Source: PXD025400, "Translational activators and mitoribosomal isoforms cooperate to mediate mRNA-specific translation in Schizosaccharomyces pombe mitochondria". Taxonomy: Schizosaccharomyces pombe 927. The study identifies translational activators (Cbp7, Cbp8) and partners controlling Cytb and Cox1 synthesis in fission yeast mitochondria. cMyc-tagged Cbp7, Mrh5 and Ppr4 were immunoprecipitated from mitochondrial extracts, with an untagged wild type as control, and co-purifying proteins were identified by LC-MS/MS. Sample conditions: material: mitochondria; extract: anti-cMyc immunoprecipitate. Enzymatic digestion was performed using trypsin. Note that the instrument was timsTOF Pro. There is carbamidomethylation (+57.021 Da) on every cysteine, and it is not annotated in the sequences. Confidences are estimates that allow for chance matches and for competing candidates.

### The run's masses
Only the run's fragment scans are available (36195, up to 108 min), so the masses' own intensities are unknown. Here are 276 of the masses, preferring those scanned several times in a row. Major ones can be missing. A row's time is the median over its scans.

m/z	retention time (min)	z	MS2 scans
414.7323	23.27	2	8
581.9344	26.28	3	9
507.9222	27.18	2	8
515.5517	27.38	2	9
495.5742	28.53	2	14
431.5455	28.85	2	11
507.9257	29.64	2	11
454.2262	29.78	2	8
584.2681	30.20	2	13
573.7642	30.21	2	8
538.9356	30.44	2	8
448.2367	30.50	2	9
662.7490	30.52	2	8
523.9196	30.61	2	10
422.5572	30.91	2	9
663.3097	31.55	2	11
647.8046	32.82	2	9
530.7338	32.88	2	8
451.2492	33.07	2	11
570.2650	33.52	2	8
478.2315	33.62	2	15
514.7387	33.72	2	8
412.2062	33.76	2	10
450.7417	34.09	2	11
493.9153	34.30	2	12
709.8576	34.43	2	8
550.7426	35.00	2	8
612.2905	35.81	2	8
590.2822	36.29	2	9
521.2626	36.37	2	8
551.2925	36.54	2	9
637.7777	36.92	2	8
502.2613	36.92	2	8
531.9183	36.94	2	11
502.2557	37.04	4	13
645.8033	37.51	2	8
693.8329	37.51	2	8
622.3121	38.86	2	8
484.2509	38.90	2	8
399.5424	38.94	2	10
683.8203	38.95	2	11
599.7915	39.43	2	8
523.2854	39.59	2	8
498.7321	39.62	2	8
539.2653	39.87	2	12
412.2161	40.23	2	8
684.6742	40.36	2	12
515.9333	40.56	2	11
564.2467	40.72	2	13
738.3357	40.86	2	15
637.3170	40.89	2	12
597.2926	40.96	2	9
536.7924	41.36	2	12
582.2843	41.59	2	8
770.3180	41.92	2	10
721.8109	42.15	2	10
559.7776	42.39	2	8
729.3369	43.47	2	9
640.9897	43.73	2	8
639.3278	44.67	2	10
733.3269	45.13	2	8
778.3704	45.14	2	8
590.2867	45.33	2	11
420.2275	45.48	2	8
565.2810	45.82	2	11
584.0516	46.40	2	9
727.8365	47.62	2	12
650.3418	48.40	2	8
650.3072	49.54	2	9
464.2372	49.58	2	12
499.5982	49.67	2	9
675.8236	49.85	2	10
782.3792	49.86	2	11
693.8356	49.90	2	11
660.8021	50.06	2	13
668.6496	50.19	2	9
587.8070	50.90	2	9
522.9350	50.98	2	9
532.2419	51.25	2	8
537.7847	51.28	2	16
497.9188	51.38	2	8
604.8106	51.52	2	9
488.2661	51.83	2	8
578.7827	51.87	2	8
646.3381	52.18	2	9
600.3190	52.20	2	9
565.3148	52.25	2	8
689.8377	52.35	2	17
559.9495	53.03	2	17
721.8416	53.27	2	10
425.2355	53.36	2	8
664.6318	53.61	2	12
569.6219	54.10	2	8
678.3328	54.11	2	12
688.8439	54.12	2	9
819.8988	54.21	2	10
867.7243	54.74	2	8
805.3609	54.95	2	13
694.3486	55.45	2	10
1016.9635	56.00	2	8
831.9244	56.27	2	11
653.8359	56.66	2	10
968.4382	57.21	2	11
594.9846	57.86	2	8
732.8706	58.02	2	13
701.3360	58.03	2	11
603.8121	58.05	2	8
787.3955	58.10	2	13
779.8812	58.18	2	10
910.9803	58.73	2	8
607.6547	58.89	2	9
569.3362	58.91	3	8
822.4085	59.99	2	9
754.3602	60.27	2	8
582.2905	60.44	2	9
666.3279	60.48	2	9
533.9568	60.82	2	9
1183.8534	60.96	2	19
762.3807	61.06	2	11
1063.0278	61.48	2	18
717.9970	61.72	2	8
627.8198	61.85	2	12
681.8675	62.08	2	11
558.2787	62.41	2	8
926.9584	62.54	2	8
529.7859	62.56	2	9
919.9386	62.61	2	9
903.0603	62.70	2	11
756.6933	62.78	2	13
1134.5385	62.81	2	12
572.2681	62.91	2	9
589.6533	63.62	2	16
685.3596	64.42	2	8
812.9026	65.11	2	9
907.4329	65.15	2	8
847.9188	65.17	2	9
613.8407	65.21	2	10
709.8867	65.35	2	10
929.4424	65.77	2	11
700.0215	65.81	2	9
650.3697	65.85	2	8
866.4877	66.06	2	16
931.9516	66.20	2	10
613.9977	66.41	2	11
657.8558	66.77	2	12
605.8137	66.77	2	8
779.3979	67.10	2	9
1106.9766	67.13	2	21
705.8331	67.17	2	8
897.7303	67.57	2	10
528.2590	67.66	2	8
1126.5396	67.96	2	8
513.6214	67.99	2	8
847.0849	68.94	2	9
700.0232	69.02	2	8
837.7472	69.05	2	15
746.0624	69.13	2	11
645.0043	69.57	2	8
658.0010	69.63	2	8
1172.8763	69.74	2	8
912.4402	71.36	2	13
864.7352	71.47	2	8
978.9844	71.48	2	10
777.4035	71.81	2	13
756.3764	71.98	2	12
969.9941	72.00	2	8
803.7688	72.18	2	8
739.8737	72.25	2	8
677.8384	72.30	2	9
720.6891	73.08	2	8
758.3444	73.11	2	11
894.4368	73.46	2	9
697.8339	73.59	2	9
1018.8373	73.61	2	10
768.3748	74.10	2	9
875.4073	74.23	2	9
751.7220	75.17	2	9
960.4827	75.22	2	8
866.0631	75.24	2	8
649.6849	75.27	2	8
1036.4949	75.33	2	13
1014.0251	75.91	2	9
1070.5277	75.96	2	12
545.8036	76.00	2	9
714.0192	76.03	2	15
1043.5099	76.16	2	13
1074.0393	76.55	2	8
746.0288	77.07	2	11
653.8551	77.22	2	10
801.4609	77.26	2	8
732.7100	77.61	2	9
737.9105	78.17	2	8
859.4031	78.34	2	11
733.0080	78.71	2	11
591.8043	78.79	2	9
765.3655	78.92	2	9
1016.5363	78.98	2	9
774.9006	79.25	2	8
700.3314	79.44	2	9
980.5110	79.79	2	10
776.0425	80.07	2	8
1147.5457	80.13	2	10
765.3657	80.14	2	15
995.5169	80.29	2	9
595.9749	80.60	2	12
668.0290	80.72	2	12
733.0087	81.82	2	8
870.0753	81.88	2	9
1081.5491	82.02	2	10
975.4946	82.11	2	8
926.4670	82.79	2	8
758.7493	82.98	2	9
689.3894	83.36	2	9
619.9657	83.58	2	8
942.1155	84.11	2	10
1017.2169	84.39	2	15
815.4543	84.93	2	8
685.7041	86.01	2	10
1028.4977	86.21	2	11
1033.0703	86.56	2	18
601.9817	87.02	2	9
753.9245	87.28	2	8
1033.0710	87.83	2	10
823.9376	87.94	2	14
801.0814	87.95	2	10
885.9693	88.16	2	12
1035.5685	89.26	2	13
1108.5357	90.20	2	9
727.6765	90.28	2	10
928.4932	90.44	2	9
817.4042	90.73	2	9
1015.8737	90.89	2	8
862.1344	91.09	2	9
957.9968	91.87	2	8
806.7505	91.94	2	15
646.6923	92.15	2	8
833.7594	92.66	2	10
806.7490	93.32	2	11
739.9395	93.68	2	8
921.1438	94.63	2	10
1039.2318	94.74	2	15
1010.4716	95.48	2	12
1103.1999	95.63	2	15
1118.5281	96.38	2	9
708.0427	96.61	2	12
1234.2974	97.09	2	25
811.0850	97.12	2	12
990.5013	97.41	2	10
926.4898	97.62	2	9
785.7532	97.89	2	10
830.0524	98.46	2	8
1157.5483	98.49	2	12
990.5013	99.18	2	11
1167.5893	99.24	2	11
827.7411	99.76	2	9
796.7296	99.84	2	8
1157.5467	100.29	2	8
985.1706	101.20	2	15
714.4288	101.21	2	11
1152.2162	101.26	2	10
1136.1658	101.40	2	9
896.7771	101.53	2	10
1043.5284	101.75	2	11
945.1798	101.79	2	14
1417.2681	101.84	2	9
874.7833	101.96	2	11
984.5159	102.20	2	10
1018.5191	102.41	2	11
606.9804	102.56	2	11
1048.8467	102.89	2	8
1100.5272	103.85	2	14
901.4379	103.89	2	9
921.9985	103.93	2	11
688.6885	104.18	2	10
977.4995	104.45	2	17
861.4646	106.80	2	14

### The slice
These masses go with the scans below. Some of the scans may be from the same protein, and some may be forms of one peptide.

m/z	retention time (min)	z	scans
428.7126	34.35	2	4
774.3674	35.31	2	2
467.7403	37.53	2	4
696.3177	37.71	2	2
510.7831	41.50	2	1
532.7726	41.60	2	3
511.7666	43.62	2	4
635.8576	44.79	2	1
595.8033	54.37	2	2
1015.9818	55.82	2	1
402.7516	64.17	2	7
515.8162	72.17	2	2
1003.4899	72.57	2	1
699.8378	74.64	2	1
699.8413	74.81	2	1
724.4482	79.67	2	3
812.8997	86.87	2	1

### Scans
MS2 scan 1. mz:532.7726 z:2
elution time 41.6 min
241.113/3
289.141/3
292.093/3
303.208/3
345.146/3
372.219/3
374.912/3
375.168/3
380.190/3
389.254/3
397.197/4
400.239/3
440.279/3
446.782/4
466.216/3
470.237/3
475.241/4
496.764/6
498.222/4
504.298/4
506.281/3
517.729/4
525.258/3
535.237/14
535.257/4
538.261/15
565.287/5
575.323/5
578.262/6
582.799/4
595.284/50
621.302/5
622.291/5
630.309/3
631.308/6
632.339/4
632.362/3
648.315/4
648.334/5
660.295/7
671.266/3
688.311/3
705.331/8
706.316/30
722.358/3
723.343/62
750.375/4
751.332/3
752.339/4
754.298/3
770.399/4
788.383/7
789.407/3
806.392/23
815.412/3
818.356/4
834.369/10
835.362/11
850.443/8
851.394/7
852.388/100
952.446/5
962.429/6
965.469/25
Identified fragments:
m/z 538.261: y4
m/z 595.284: y5 +G
m/z 723.343: y6 +Q
m/z 852.388: y7 +E
m/z 965.469: y8 +L
m/z 578.262: y5-NH3
m/z 289.141: y5-H2O++
m/z 705.331: y6-H2O
m/z 706.316: y6-NH3
m/z 834.369: y7-H2O
m/z 835.362: y7-NH3
Hits:
  VLEQGSFER (0.99)

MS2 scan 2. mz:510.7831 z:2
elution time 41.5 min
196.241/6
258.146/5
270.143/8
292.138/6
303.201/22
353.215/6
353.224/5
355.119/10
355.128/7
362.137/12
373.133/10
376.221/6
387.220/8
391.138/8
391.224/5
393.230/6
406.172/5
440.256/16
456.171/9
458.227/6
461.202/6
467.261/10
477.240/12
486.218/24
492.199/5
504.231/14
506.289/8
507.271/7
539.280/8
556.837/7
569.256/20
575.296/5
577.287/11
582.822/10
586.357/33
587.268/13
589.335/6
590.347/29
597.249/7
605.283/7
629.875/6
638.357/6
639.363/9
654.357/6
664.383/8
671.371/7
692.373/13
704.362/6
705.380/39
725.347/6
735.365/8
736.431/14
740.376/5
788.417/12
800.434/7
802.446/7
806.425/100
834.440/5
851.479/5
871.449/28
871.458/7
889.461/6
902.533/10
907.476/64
Identified fragments:
m/z 303.201: y3 +VGK
m/z 590.347: y6 +SSI
m/z 705.380: y7 +D
m/z 806.425: y8 +T
m/z 907.476: y9 +T
m/z 605.283: b6
m/z 788.417: y8-H2O
m/z 889.461: y9-H2O
m/z 587.268: b6-H2O
m/z 577.287: a6
Hits:
  LTTDSSIVGK (0.99)

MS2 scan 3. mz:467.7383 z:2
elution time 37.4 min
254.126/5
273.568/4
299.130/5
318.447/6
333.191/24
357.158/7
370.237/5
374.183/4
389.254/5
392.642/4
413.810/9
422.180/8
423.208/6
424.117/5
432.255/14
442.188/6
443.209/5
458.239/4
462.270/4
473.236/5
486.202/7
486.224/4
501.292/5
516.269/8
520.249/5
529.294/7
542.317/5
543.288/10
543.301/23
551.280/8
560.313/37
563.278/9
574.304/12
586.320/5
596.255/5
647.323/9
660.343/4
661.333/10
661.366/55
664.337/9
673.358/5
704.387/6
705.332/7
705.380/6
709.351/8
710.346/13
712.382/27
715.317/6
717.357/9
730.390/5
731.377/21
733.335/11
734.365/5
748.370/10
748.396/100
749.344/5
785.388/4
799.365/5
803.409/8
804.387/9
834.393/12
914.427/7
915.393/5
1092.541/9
Identified fragments:
m/z 333.191: y3 +GTR
m/z 432.255: y4 +V
m/z 560.313: y5 +Q
m/z 661.366: y6 +T
m/z 748.396: y7 +S
m/z 543.288: y5-NH3
m/z 730.390: y7-H2O
m/z 731.377: y7-NH3
m/z 357.158: b3-H2O
m/z 486.202: b4-NH3
Hits:
  WSTQVGTR (0.99)

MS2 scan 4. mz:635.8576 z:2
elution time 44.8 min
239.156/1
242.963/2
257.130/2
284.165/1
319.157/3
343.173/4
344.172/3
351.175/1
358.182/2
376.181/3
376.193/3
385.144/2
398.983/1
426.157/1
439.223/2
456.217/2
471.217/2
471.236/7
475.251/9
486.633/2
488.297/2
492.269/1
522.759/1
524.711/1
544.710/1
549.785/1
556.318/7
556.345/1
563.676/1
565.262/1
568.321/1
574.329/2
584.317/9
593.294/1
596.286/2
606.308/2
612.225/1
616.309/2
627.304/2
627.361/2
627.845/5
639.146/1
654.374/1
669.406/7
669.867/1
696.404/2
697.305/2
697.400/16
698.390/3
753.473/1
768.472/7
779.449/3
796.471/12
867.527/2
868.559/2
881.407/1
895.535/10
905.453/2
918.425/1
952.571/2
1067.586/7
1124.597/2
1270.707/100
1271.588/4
Identified fragments:
m/z 319.157: y3 +DGK
m/z 376.181: y4 +G
m/z 475.251: y5 +V
m/z 574.329: y6 +V
m/z 343.173: b3 +RAD
m/z 471.236: b4 +Q
m/z 584.317: b5 +I
m/z 697.400: b6 +I
m/z 796.471: b7 +V
m/z 895.535: b8 +V
m/z 952.571: b9 +G
m/z 1067.586: b10 +D
m/z 1124.597: b11 +G
m/z 556.318: y6-H2O
m/z 669.406: y7-H2O
m/z 779.449: b7-NH3
m/z 768.472: a7
m/z 1270.707: p
Hits:
  RADQIIVVGDGK (0.99)

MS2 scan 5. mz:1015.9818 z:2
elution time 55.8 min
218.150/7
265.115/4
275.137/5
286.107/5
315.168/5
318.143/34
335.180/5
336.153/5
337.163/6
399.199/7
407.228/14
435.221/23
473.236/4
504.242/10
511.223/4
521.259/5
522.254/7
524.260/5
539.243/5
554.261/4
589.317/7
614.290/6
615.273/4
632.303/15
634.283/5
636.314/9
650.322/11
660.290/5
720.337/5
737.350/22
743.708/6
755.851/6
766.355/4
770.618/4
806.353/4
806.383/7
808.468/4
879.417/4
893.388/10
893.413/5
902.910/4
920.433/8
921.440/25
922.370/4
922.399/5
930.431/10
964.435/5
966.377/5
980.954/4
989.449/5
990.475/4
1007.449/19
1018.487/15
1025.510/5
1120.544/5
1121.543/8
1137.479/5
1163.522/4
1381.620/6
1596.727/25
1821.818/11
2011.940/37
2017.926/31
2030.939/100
Identified fragments:
m/z 218.150: y2 +AK
m/z 589.317: y5 +EEI
m/z 920.433: y8 +SED
m/z 1007.449: y9 +S
m/z 1120.544: y10 +I
m/z 1381.620: y13 +SSS
m/z 1596.727: y15 +SQ
m/z 336.153: b3 +ATY
m/z 435.221: b4 +V
m/z 522.254: b5 +S
m/z 650.322: b6 +Q
m/z 737.350: b7 +S
m/z 989.449: y9-H2O
m/z 318.143: b3-H2O
m/z 504.242: b5-H2O
m/z 632.303: b6-H2O
m/z 806.383: b8-H2O
m/z 893.388: b9-H2O
m/z 407.228: a4
m/z 2030.939: p
m/z 315.168: int(VSQ)
Hits:
  ATYVSQSSSISSEDEEIAK (0.99)

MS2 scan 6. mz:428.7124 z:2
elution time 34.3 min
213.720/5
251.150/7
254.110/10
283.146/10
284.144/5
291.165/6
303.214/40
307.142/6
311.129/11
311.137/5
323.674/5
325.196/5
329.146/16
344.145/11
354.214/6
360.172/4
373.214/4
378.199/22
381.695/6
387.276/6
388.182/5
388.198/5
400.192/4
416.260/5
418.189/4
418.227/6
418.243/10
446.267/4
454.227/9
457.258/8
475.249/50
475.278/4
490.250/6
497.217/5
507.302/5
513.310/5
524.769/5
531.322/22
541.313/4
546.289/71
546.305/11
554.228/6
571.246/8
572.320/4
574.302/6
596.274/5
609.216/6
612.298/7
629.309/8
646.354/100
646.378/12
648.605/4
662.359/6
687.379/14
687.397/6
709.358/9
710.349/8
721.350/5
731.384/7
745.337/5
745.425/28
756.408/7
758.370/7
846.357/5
Identified fragments:
m/z 291.165: y3 +SGK
m/z 378.199: y4 +S
m/z 475.249: y5 +P
m/z 546.289: y6 +A
m/z 709.358: y7 +Y
m/z 311.137: b2 +FY
m/z 283.146: a2
m/z 329.146: int(PSSG)
Hits:
  FYAPSSGK (0.99)

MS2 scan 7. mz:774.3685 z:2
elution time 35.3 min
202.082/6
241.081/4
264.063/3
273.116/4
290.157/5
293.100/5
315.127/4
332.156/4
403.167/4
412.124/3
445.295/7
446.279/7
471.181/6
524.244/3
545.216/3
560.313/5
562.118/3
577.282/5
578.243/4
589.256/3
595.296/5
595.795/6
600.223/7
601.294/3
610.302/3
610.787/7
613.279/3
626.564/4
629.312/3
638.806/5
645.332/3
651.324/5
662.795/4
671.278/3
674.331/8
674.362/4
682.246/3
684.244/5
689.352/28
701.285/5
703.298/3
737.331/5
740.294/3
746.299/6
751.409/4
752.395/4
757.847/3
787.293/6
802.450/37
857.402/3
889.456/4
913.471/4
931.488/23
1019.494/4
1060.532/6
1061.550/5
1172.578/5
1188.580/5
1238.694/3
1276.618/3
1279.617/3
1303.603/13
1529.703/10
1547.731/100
Identified fragments:
m/z 445.295: y4
m/z 560.313: y5 +D
m/z 689.352: y6 +E
m/z 802.450: y7 +I
m/z 931.488: y8 +E
m/z 1060.532: y9 +E
m/z 1188.580: y10 +Q
m/z 202.082: b2 +SN
m/z 273.116: b3 +A
m/z 746.299: b7
m/z 913.471: y8-H2O
m/z 629.312: y11-H2O++
m/z 471.181: b5-NH3
m/z 600.223: b6-NH3
m/z 1547.731: p
Hits:
  SNASQEEIEDAAKR (0.99)

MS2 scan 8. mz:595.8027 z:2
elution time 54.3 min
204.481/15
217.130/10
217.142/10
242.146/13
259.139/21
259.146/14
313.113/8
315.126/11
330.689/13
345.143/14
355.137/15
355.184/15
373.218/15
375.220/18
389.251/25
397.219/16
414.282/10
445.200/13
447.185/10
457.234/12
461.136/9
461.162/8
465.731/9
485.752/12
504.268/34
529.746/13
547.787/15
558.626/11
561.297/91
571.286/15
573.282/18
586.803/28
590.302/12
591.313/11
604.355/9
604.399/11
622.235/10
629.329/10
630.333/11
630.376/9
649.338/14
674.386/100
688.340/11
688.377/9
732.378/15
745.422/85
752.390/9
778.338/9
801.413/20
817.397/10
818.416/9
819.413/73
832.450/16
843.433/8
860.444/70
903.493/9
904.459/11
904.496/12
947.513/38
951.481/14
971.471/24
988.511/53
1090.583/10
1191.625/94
Identified fragments:
m/z 389.251: y3 +LTR
m/z 504.268: y4 +D
m/z 561.297: y5 +G
m/z 674.386: y6 +L
m/z 745.422: y7 +A
m/z 373.218: y7++
m/z 860.444: y8 +D
m/z 988.511: y9 +Q
m/z 259.139: y2-NH3
m/z 843.433: y8-NH3
m/z 971.471: y9-NH3
m/z 485.752: y9-H2O++
m/z 586.803: p-H2O++
m/z 345.143: int(TQD)
Hits:
  TTQDALGDLTR (0.99)

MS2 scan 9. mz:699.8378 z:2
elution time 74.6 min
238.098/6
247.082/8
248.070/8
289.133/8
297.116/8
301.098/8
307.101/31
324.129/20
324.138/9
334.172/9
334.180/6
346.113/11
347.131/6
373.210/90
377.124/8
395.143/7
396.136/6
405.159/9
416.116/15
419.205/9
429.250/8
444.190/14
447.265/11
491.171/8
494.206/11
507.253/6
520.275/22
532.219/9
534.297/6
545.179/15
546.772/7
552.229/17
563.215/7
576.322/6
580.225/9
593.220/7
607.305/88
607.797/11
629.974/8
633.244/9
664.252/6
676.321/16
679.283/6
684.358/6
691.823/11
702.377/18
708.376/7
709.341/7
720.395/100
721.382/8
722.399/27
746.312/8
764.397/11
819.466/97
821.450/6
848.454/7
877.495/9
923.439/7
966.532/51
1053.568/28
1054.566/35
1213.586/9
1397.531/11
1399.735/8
Identified fragments:
m/z 373.210: y3 +PEK
m/z 520.275: y4 +F
m/z 607.305: y5 +S
m/z 720.395: y6 +L
m/z 819.466: y7 +V
m/z 966.532: y8 +F
m/z 1053.568: y9 +S
m/z 1213.586: y10 +C
m/z 346.113: b3 +ANC
m/z 580.225: b5 +SF
m/z 679.283: b6 +V
m/z 702.377: y6-H2O
m/z 416.116: b4-NH3
m/z 552.229: a5
m/z 248.070: int(CS)
m/z 395.143: int(CSF)
m/z 494.206: int(CSFV)
m/z 1054.566: y9 13C
Hits:
  ANCSFVLSFPEK (0.99)

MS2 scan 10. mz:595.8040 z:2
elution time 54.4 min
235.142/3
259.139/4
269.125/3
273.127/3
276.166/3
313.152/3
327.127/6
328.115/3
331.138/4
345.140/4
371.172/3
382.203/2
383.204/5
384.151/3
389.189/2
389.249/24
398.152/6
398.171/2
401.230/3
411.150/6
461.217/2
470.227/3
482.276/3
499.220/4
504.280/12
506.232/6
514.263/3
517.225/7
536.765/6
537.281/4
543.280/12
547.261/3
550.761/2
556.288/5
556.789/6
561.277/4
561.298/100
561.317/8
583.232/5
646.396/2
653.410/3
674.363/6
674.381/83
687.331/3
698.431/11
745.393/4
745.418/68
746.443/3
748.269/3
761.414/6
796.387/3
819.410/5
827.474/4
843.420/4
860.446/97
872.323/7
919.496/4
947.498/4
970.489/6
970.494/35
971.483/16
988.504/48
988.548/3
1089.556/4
Same precursor as scan 8 and at about the same time. The peaks in common include scan 8's y3, y4, y5, y6, y7, y8 and y9.
Identified fragments:
m/z 276.166: y2 +TR
m/z 389.249: y3 +L
m/z 504.280: y4 +D
m/z 561.298: y5 +G
m/z 674.381: y6 +L
m/z 745.418: y7 +A
m/z 860.446: y8 +D
m/z 988.504: y9 +Q
m/z 1089.556: y10 +T
m/z 517.225: b5
m/z 687.331: b7 +LG
m/z 259.139: y2-NH3
m/z 843.420: y8-NH3
m/z 970.494: y9-H2O
m/z 971.483: y9-NH3
m/z 536.765: y10-NH3++
m/z 313.152: b3-H2O
m/z 327.127: int(TQD-H2O)
m/z 345.140: int(TQD)
Hits:
  TTQDALGDLTR (0.99)

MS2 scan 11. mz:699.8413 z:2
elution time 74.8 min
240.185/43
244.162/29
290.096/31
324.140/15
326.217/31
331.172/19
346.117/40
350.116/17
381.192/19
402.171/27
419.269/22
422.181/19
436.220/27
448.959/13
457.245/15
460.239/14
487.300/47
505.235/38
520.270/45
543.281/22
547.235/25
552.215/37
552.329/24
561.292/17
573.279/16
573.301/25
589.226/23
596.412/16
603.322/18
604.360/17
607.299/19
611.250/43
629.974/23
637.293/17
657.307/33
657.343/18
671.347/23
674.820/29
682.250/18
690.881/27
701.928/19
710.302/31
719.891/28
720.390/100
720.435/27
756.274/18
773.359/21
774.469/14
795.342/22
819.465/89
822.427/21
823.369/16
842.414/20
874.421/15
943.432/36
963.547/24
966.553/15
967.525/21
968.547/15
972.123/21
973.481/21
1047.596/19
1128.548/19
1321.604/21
Same precursor as scan 9 and at about the same time. Shared peaks include that scan's b3, y4, y5, y6 and y7.
Identified fragments:
m/z 520.270: y4
m/z 607.299: y5 +S
m/z 720.390: y6 +L
m/z 819.465: y7 +V
m/z 346.117: b3 +ANC
Hits:
  ANCSFVLSFPEK (0.90)

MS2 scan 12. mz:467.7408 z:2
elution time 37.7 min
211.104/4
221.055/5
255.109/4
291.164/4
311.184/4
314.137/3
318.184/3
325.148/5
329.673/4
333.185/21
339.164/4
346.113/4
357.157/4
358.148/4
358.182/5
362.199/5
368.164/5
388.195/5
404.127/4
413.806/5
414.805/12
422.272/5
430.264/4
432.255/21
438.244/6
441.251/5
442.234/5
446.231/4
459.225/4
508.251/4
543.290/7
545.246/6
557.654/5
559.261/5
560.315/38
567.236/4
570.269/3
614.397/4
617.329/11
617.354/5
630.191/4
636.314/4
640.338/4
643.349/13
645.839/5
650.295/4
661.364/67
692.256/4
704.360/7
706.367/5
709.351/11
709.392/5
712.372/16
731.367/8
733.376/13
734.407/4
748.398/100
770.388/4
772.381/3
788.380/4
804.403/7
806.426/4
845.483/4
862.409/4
The same precursor as scan 3 and at about the same time. Shared peaks include scan 3's y3, y4, y5, y6 and y7.
Identified fragments:
m/z 333.185: y3 +GTR
m/z 432.255: y4 +V
m/z 560.315: y5 +Q
m/z 661.364: y6 +T
m/z 748.398: y7 +S
m/z 543.290: y5-NH3
m/z 643.349: y6-H2O
m/z 731.367: y7-NH3
m/z 357.157: b3-H2O
m/z 459.225: p-NH3++
Hits:
  WSTQVGTR (0.99)

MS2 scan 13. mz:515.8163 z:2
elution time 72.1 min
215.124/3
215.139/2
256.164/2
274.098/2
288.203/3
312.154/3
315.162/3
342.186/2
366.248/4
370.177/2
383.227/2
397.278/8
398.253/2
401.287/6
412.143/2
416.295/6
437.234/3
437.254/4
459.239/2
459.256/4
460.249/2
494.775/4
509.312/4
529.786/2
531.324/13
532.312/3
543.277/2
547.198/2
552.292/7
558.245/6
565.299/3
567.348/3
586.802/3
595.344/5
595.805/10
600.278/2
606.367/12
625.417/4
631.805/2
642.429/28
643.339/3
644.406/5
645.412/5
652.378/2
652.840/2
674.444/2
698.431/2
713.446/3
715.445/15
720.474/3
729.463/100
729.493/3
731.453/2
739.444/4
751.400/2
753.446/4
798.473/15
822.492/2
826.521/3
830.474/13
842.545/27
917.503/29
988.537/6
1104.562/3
Identified fragments:
m/z 288.203: y2 +LR
m/z 401.287: y3 +L
m/z 642.429: y5 +QL
m/z 729.463: y6 +S
m/z 842.545: y7 +I
Hits:
  STISQLLLR (0.99)

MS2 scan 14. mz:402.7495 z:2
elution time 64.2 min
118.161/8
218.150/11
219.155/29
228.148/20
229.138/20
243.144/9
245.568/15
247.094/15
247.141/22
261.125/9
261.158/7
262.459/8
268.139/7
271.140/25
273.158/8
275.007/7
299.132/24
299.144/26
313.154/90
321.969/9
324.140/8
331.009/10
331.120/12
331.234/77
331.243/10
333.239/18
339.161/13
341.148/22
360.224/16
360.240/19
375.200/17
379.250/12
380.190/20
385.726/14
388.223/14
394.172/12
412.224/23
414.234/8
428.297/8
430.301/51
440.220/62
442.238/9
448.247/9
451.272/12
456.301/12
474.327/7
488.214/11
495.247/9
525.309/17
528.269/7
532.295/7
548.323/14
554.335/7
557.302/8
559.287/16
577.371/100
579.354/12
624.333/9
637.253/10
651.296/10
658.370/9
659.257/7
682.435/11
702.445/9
Identified fragments:
m/z 218.150: y2 +AK
m/z 331.234: y3 +L
m/z 430.301: y4 +V
m/z 577.371: y5 +F
m/z 375.200: b3 +NLF
Hits:
  NLFVLAK (0.90)

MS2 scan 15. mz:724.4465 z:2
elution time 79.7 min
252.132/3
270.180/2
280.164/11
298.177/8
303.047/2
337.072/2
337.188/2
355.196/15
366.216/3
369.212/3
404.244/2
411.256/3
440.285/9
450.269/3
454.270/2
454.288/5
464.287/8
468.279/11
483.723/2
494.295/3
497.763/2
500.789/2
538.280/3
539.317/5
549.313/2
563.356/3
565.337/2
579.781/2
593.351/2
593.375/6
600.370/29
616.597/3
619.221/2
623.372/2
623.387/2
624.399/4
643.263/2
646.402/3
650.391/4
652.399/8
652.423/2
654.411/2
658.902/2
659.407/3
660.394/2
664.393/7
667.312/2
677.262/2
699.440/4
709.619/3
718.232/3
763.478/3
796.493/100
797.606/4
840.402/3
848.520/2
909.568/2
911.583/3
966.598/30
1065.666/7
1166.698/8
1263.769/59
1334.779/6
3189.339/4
Identified fragments:
m/z 404.244: y4
m/z 600.370: y6 +PV
m/z 699.440: y7 +V
m/z 796.493: y8 +P
m/z 909.568: y9 +I
m/z 966.598: y10 +G
m/z 1065.666: y11 +V
m/z 1166.698: y12 +T
m/z 1263.769: y13 +P
m/z 1334.779: y14 +A
m/z 539.317: b6
m/z 652.399: b7 +I
m/z 848.520: b9 +PV
m/z 623.387: y13-H2O++
m/z 658.902: y14-H2O++
m/z 464.287: b5-H2O
m/z 270.180: int(VGI)
m/z 280.164: int(PTV-H2O)
m/z 298.177: int(PTV)
m/z 355.196: int(PTVG)
m/z 369.212: int(APTV)
m/z 468.279: int(PTVGI)
m/z 494.295: int(PVPVT)
m/z 659.407: y14-H2O++ 13C
Hits:
  IAPTVGIPVPVTVGK (0.99)

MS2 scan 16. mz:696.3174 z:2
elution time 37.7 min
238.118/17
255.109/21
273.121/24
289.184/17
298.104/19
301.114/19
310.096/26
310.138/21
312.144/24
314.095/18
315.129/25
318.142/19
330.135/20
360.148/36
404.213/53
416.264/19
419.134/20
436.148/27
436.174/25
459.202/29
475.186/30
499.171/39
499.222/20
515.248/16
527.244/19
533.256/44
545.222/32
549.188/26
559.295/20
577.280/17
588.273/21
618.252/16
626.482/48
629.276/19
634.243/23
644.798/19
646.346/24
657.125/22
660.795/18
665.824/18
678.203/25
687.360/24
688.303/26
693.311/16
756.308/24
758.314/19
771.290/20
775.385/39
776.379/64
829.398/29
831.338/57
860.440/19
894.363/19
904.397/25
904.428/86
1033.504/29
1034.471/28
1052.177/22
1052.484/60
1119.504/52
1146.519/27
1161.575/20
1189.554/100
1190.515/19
Relative to scan 7, the neutral mass is about 156.10 Da lighter. Shared peaks include that scan's b3. Moved by the same mass: that scan's y5 to 404.213 (y4 here), y6 to 533.256 (y5 here), y7 to 646.346 (y6 here), y8 to 775.385 (y7 here), y9 to 904.428 (y8 here).
Identified fragments:
m/z 289.184: y3 +AAK
m/z 404.213: y4 +D
m/z 533.256: y5 +E
m/z 646.346: y6 +I
m/z 775.385: y7 +E
m/z 904.428: y8 +E
m/z 1119.504: y10 +SQ
m/z 273.121: b3 +SNA
m/z 360.148: b4 +S
m/z 515.248: y5-H2O
m/z 255.109: b3-H2O
Hits:
  SNASQEEIEDAAK (0.99)

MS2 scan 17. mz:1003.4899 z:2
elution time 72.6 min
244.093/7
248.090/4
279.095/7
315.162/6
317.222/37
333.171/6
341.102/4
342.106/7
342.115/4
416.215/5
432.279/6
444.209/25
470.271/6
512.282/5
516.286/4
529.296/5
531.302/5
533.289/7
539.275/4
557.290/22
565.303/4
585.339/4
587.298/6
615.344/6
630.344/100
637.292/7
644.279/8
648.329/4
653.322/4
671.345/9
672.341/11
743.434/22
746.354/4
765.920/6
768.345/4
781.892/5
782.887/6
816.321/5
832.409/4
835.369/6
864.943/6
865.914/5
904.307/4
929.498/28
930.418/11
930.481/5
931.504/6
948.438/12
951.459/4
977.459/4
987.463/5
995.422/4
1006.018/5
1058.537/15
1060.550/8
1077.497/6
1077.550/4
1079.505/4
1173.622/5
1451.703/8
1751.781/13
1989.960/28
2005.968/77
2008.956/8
Identified fragments:
m/z 317.222: y3 +GLK
m/z 533.289: y5 +TD
m/z 630.344: y6 +P
m/z 743.434: y7 +L
m/z 929.498: y9 +GE
m/z 1058.537: y10 +E
m/z 781.892: y14++
m/z 444.209: b4
m/z 557.290: b5 +I
m/z 671.345: b6 +N
m/z 948.438: b8 +NY
m/z 1077.497: b9 +E
m/z 539.275: b5-H2O
m/z 653.322: b6-H2O
m/z 768.345: b7-NH3
m/z 930.418: b8-H2O
m/z 416.215: a4
m/z 529.296: a5
m/z 2005.968: p
m/z 244.093: int(DQ)
Hits:
  ISDQINNYEGELPTDGLK (0.99)

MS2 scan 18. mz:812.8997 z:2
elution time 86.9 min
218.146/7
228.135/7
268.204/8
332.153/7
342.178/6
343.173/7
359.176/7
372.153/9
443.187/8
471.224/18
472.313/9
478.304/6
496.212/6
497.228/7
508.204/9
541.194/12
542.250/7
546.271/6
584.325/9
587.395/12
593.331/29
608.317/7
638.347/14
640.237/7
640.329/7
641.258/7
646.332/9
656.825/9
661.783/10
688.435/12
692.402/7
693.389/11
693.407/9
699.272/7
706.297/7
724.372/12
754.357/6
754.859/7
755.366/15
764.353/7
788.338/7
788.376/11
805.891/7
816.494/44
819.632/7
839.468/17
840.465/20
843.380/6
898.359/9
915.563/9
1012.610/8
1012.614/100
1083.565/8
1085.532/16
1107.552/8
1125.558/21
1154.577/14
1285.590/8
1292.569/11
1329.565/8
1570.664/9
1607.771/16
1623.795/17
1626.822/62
Identified fragments:
m/z 478.304: y4
m/z 593.331: y5 +D
m/z 692.402: y6 +V
m/z 839.468: y7 +F
m/z 1154.577: y10 +ADE
m/z 228.135: b2 +VQ
m/z 342.178: b3 +N
m/z 471.224: b4 +E
m/z 754.357: y13-H2O++
m/z 754.859: y13-NH3++
Hits:
  VQNEADEFVDFLAK (0.99)

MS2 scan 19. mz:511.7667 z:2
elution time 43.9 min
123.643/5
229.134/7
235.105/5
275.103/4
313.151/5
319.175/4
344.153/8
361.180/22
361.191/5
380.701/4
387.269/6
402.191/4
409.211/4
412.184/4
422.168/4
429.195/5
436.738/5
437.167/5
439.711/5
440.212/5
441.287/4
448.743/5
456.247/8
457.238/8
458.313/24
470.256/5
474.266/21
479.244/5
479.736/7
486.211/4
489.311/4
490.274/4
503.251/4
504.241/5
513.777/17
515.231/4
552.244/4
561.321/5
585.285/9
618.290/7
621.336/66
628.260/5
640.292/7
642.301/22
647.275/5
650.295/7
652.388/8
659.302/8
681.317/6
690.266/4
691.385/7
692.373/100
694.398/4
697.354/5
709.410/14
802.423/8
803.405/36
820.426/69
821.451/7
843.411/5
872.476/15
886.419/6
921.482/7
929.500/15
Identified fragments:
m/z 361.180: y3 +GER
m/z 474.266: y4 +L
m/z 621.336: y5 +F
m/z 692.373: y6 +A
m/z 820.426: y7 +Q
m/z 921.482: y8 +T
m/z 402.191: b4
m/z 344.153: y3-NH3
m/z 457.238: y4-NH3
m/z 802.423: y7-H2O
m/z 803.405: y7-NH3
m/z 313.151: b3-H2O
m/z 503.251: p-NH3++
Hits:
  TTQAFLGER (0.99)

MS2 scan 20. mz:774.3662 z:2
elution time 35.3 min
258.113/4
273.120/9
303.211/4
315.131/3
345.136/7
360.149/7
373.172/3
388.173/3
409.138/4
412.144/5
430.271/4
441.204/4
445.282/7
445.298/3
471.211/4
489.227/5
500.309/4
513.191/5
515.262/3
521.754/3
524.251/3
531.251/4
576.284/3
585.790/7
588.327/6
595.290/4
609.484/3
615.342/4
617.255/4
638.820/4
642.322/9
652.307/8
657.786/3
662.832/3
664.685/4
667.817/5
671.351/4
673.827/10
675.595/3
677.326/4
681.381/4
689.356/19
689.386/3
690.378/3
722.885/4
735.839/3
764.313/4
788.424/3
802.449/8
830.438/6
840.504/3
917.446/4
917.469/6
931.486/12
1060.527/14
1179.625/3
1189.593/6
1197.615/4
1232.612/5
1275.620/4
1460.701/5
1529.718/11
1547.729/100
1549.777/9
The same precursor as scan 7 and at about the same time. The peaks in common include that scan's b3, y6, y7, y8 and y9.
Identified fragments:
m/z 303.211: y2 +KR
m/z 445.282: y4 +AA
m/z 689.356: y6 +ED
m/z 802.449: y7 +I
m/z 931.486: y8 +E
m/z 1060.527: y9 +E
m/z 1275.620: y11 +SQ
m/z 673.827: y12++ +A
m/z 1460.701: y13 +N
m/z 273.120: b3 +SNA
m/z 360.149: b4 +S
m/z 617.255: b6 +QE
m/z 671.351: y6-H2O
m/z 521.754: y9-H2O++
m/z 585.790: y10-H2O++
m/z 1547.729: p
Hits:
  SNASQEEIEDAAKR (0.99)

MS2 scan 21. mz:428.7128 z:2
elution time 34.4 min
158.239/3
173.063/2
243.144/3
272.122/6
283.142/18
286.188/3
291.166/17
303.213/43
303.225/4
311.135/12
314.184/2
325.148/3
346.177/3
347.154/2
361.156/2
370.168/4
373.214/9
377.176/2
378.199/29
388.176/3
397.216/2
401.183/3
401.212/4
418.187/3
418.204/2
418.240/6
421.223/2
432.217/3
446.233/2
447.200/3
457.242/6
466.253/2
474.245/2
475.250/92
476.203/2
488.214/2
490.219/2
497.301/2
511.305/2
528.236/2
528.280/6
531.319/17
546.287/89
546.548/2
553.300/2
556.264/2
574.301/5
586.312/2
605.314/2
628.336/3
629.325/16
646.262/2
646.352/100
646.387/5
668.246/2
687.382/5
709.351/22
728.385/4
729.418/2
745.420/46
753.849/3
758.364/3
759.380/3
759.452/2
Same precursor as scan 6 and at about the same time. Shared peaks include scan 6's b2, y3, y4, y5, y6 and y7.
Identified fragments:
m/z 291.166: y3 +SGK
m/z 378.199: y4 +S
m/z 475.250: y5 +P
m/z 546.287: y6 +A
m/z 709.351: y7 +Y
m/z 311.135: b2 +FY
m/z 457.242: y5-H2O
m/z 528.280: y6-H2O
m/z 346.177: y7-H2O++
m/z 283.142: a2
m/z 272.122: int(PSS)
Hits:
  FYAPSSGK (0.99)

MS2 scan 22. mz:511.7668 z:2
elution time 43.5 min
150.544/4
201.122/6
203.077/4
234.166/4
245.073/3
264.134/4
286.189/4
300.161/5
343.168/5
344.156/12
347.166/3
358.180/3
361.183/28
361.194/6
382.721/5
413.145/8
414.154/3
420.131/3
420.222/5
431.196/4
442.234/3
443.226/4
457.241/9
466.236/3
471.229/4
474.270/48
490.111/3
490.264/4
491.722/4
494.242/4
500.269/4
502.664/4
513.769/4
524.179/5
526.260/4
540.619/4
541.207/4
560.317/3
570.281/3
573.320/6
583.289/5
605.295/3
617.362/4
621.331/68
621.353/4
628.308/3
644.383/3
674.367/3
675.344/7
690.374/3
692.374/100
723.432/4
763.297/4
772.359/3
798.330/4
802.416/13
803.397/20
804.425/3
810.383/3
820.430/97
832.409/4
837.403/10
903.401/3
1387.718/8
Same precursor as scan 19 and at about the same time. The peaks in common include that scan's y3, y4, y5, y6 and y7.
Identified fragments:
m/z 361.183: y3 +GER
m/z 474.270: y4 +L
m/z 621.331: y5 +F
m/z 692.374: y6 +A
m/z 820.430: y7 +Q
m/z 343.168: y3-H2O
m/z 344.156: y3-NH3
m/z 457.241: y4-NH3
m/z 674.367: y6-H2O
m/z 675.344: y6-NH3
m/z 802.416: y7-H2O
m/z 803.397: y7-NH3
Hits:
  TTQAFLGER (0.99)

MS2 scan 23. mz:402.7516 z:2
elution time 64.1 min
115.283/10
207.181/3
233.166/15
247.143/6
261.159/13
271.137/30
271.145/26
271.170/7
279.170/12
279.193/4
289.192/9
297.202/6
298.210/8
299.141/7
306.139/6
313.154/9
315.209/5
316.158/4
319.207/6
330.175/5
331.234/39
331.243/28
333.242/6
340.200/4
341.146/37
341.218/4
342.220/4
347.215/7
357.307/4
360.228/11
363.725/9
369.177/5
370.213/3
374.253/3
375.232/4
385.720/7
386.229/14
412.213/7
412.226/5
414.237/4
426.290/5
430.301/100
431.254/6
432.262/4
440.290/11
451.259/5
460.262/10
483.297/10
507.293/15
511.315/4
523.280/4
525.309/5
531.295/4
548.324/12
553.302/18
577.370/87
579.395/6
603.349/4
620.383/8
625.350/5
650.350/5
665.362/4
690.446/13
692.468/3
Same precursor as scan 14 and at about the same time. Shared peaks include scan 14's y3, y4 and y5.
Identified fragments:
m/z 331.234: y3 +LAK
m/z 430.301: y4 +V
m/z 577.370: y5 +F
m/z 289.192: y5++
m/z 360.228: int(LFV)
Hits:
  NLFVLAK (0.90)

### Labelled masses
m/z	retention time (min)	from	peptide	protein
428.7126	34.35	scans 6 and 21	FYAPSSGK	mdl1
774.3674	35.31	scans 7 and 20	SNASQEEIEDAAKR	mdl1
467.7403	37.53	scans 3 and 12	WSTQVGTR	mdl1
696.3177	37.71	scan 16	SNASQEEIEDAAK	mdl1
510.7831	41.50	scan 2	LTTDSSIVGK	mdl1
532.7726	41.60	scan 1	VLEQGSFER	mdl1
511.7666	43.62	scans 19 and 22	TTQAFLGER	mdl1
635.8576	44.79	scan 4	RADQIIVVGDGK	mdl1
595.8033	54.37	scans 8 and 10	TTQDALGDLTR	mdl1
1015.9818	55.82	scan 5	ATYVSQSSSISSEDEEIAK	SPCC1442.02
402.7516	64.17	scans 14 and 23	NLFVLAK	mdl1
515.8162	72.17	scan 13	STISQLLLR	mdl1
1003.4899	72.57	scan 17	ISDQINNYEGELPTDGLK	SPCC1442.02
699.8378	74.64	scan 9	ANCSFVLSFPEK	mdl1
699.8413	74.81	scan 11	ANCSFVLSFPEK	mdl1
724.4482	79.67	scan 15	IAPTVGIPVPVTVGK	mdl1
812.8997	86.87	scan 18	VQNEADEFVDFLAK	SPCC1442.02

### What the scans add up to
- Scans 1, 2, 3, 4, 6, 7, 8, 9, 10, 11, 12, 13, 14, 15, 16, 19, 20, 21, 22 and 23: 13 peptides of ATP-dependent permease MDL1, mitochondrial (mdl1, Q9Y7M7). These scans cover residues 265-274, 332-342, 353-361, 373-379, 465-479, 524-540, 583-616 and 685-705 of its 726 residues.
- Scans 5, 17 and 18: 3 peptides of UPF0649 protein C1442.02 (SPCC1442.02, Q76PC4). These scans cover residues 80-93, 275-293 and 534-551 of its 562 residues.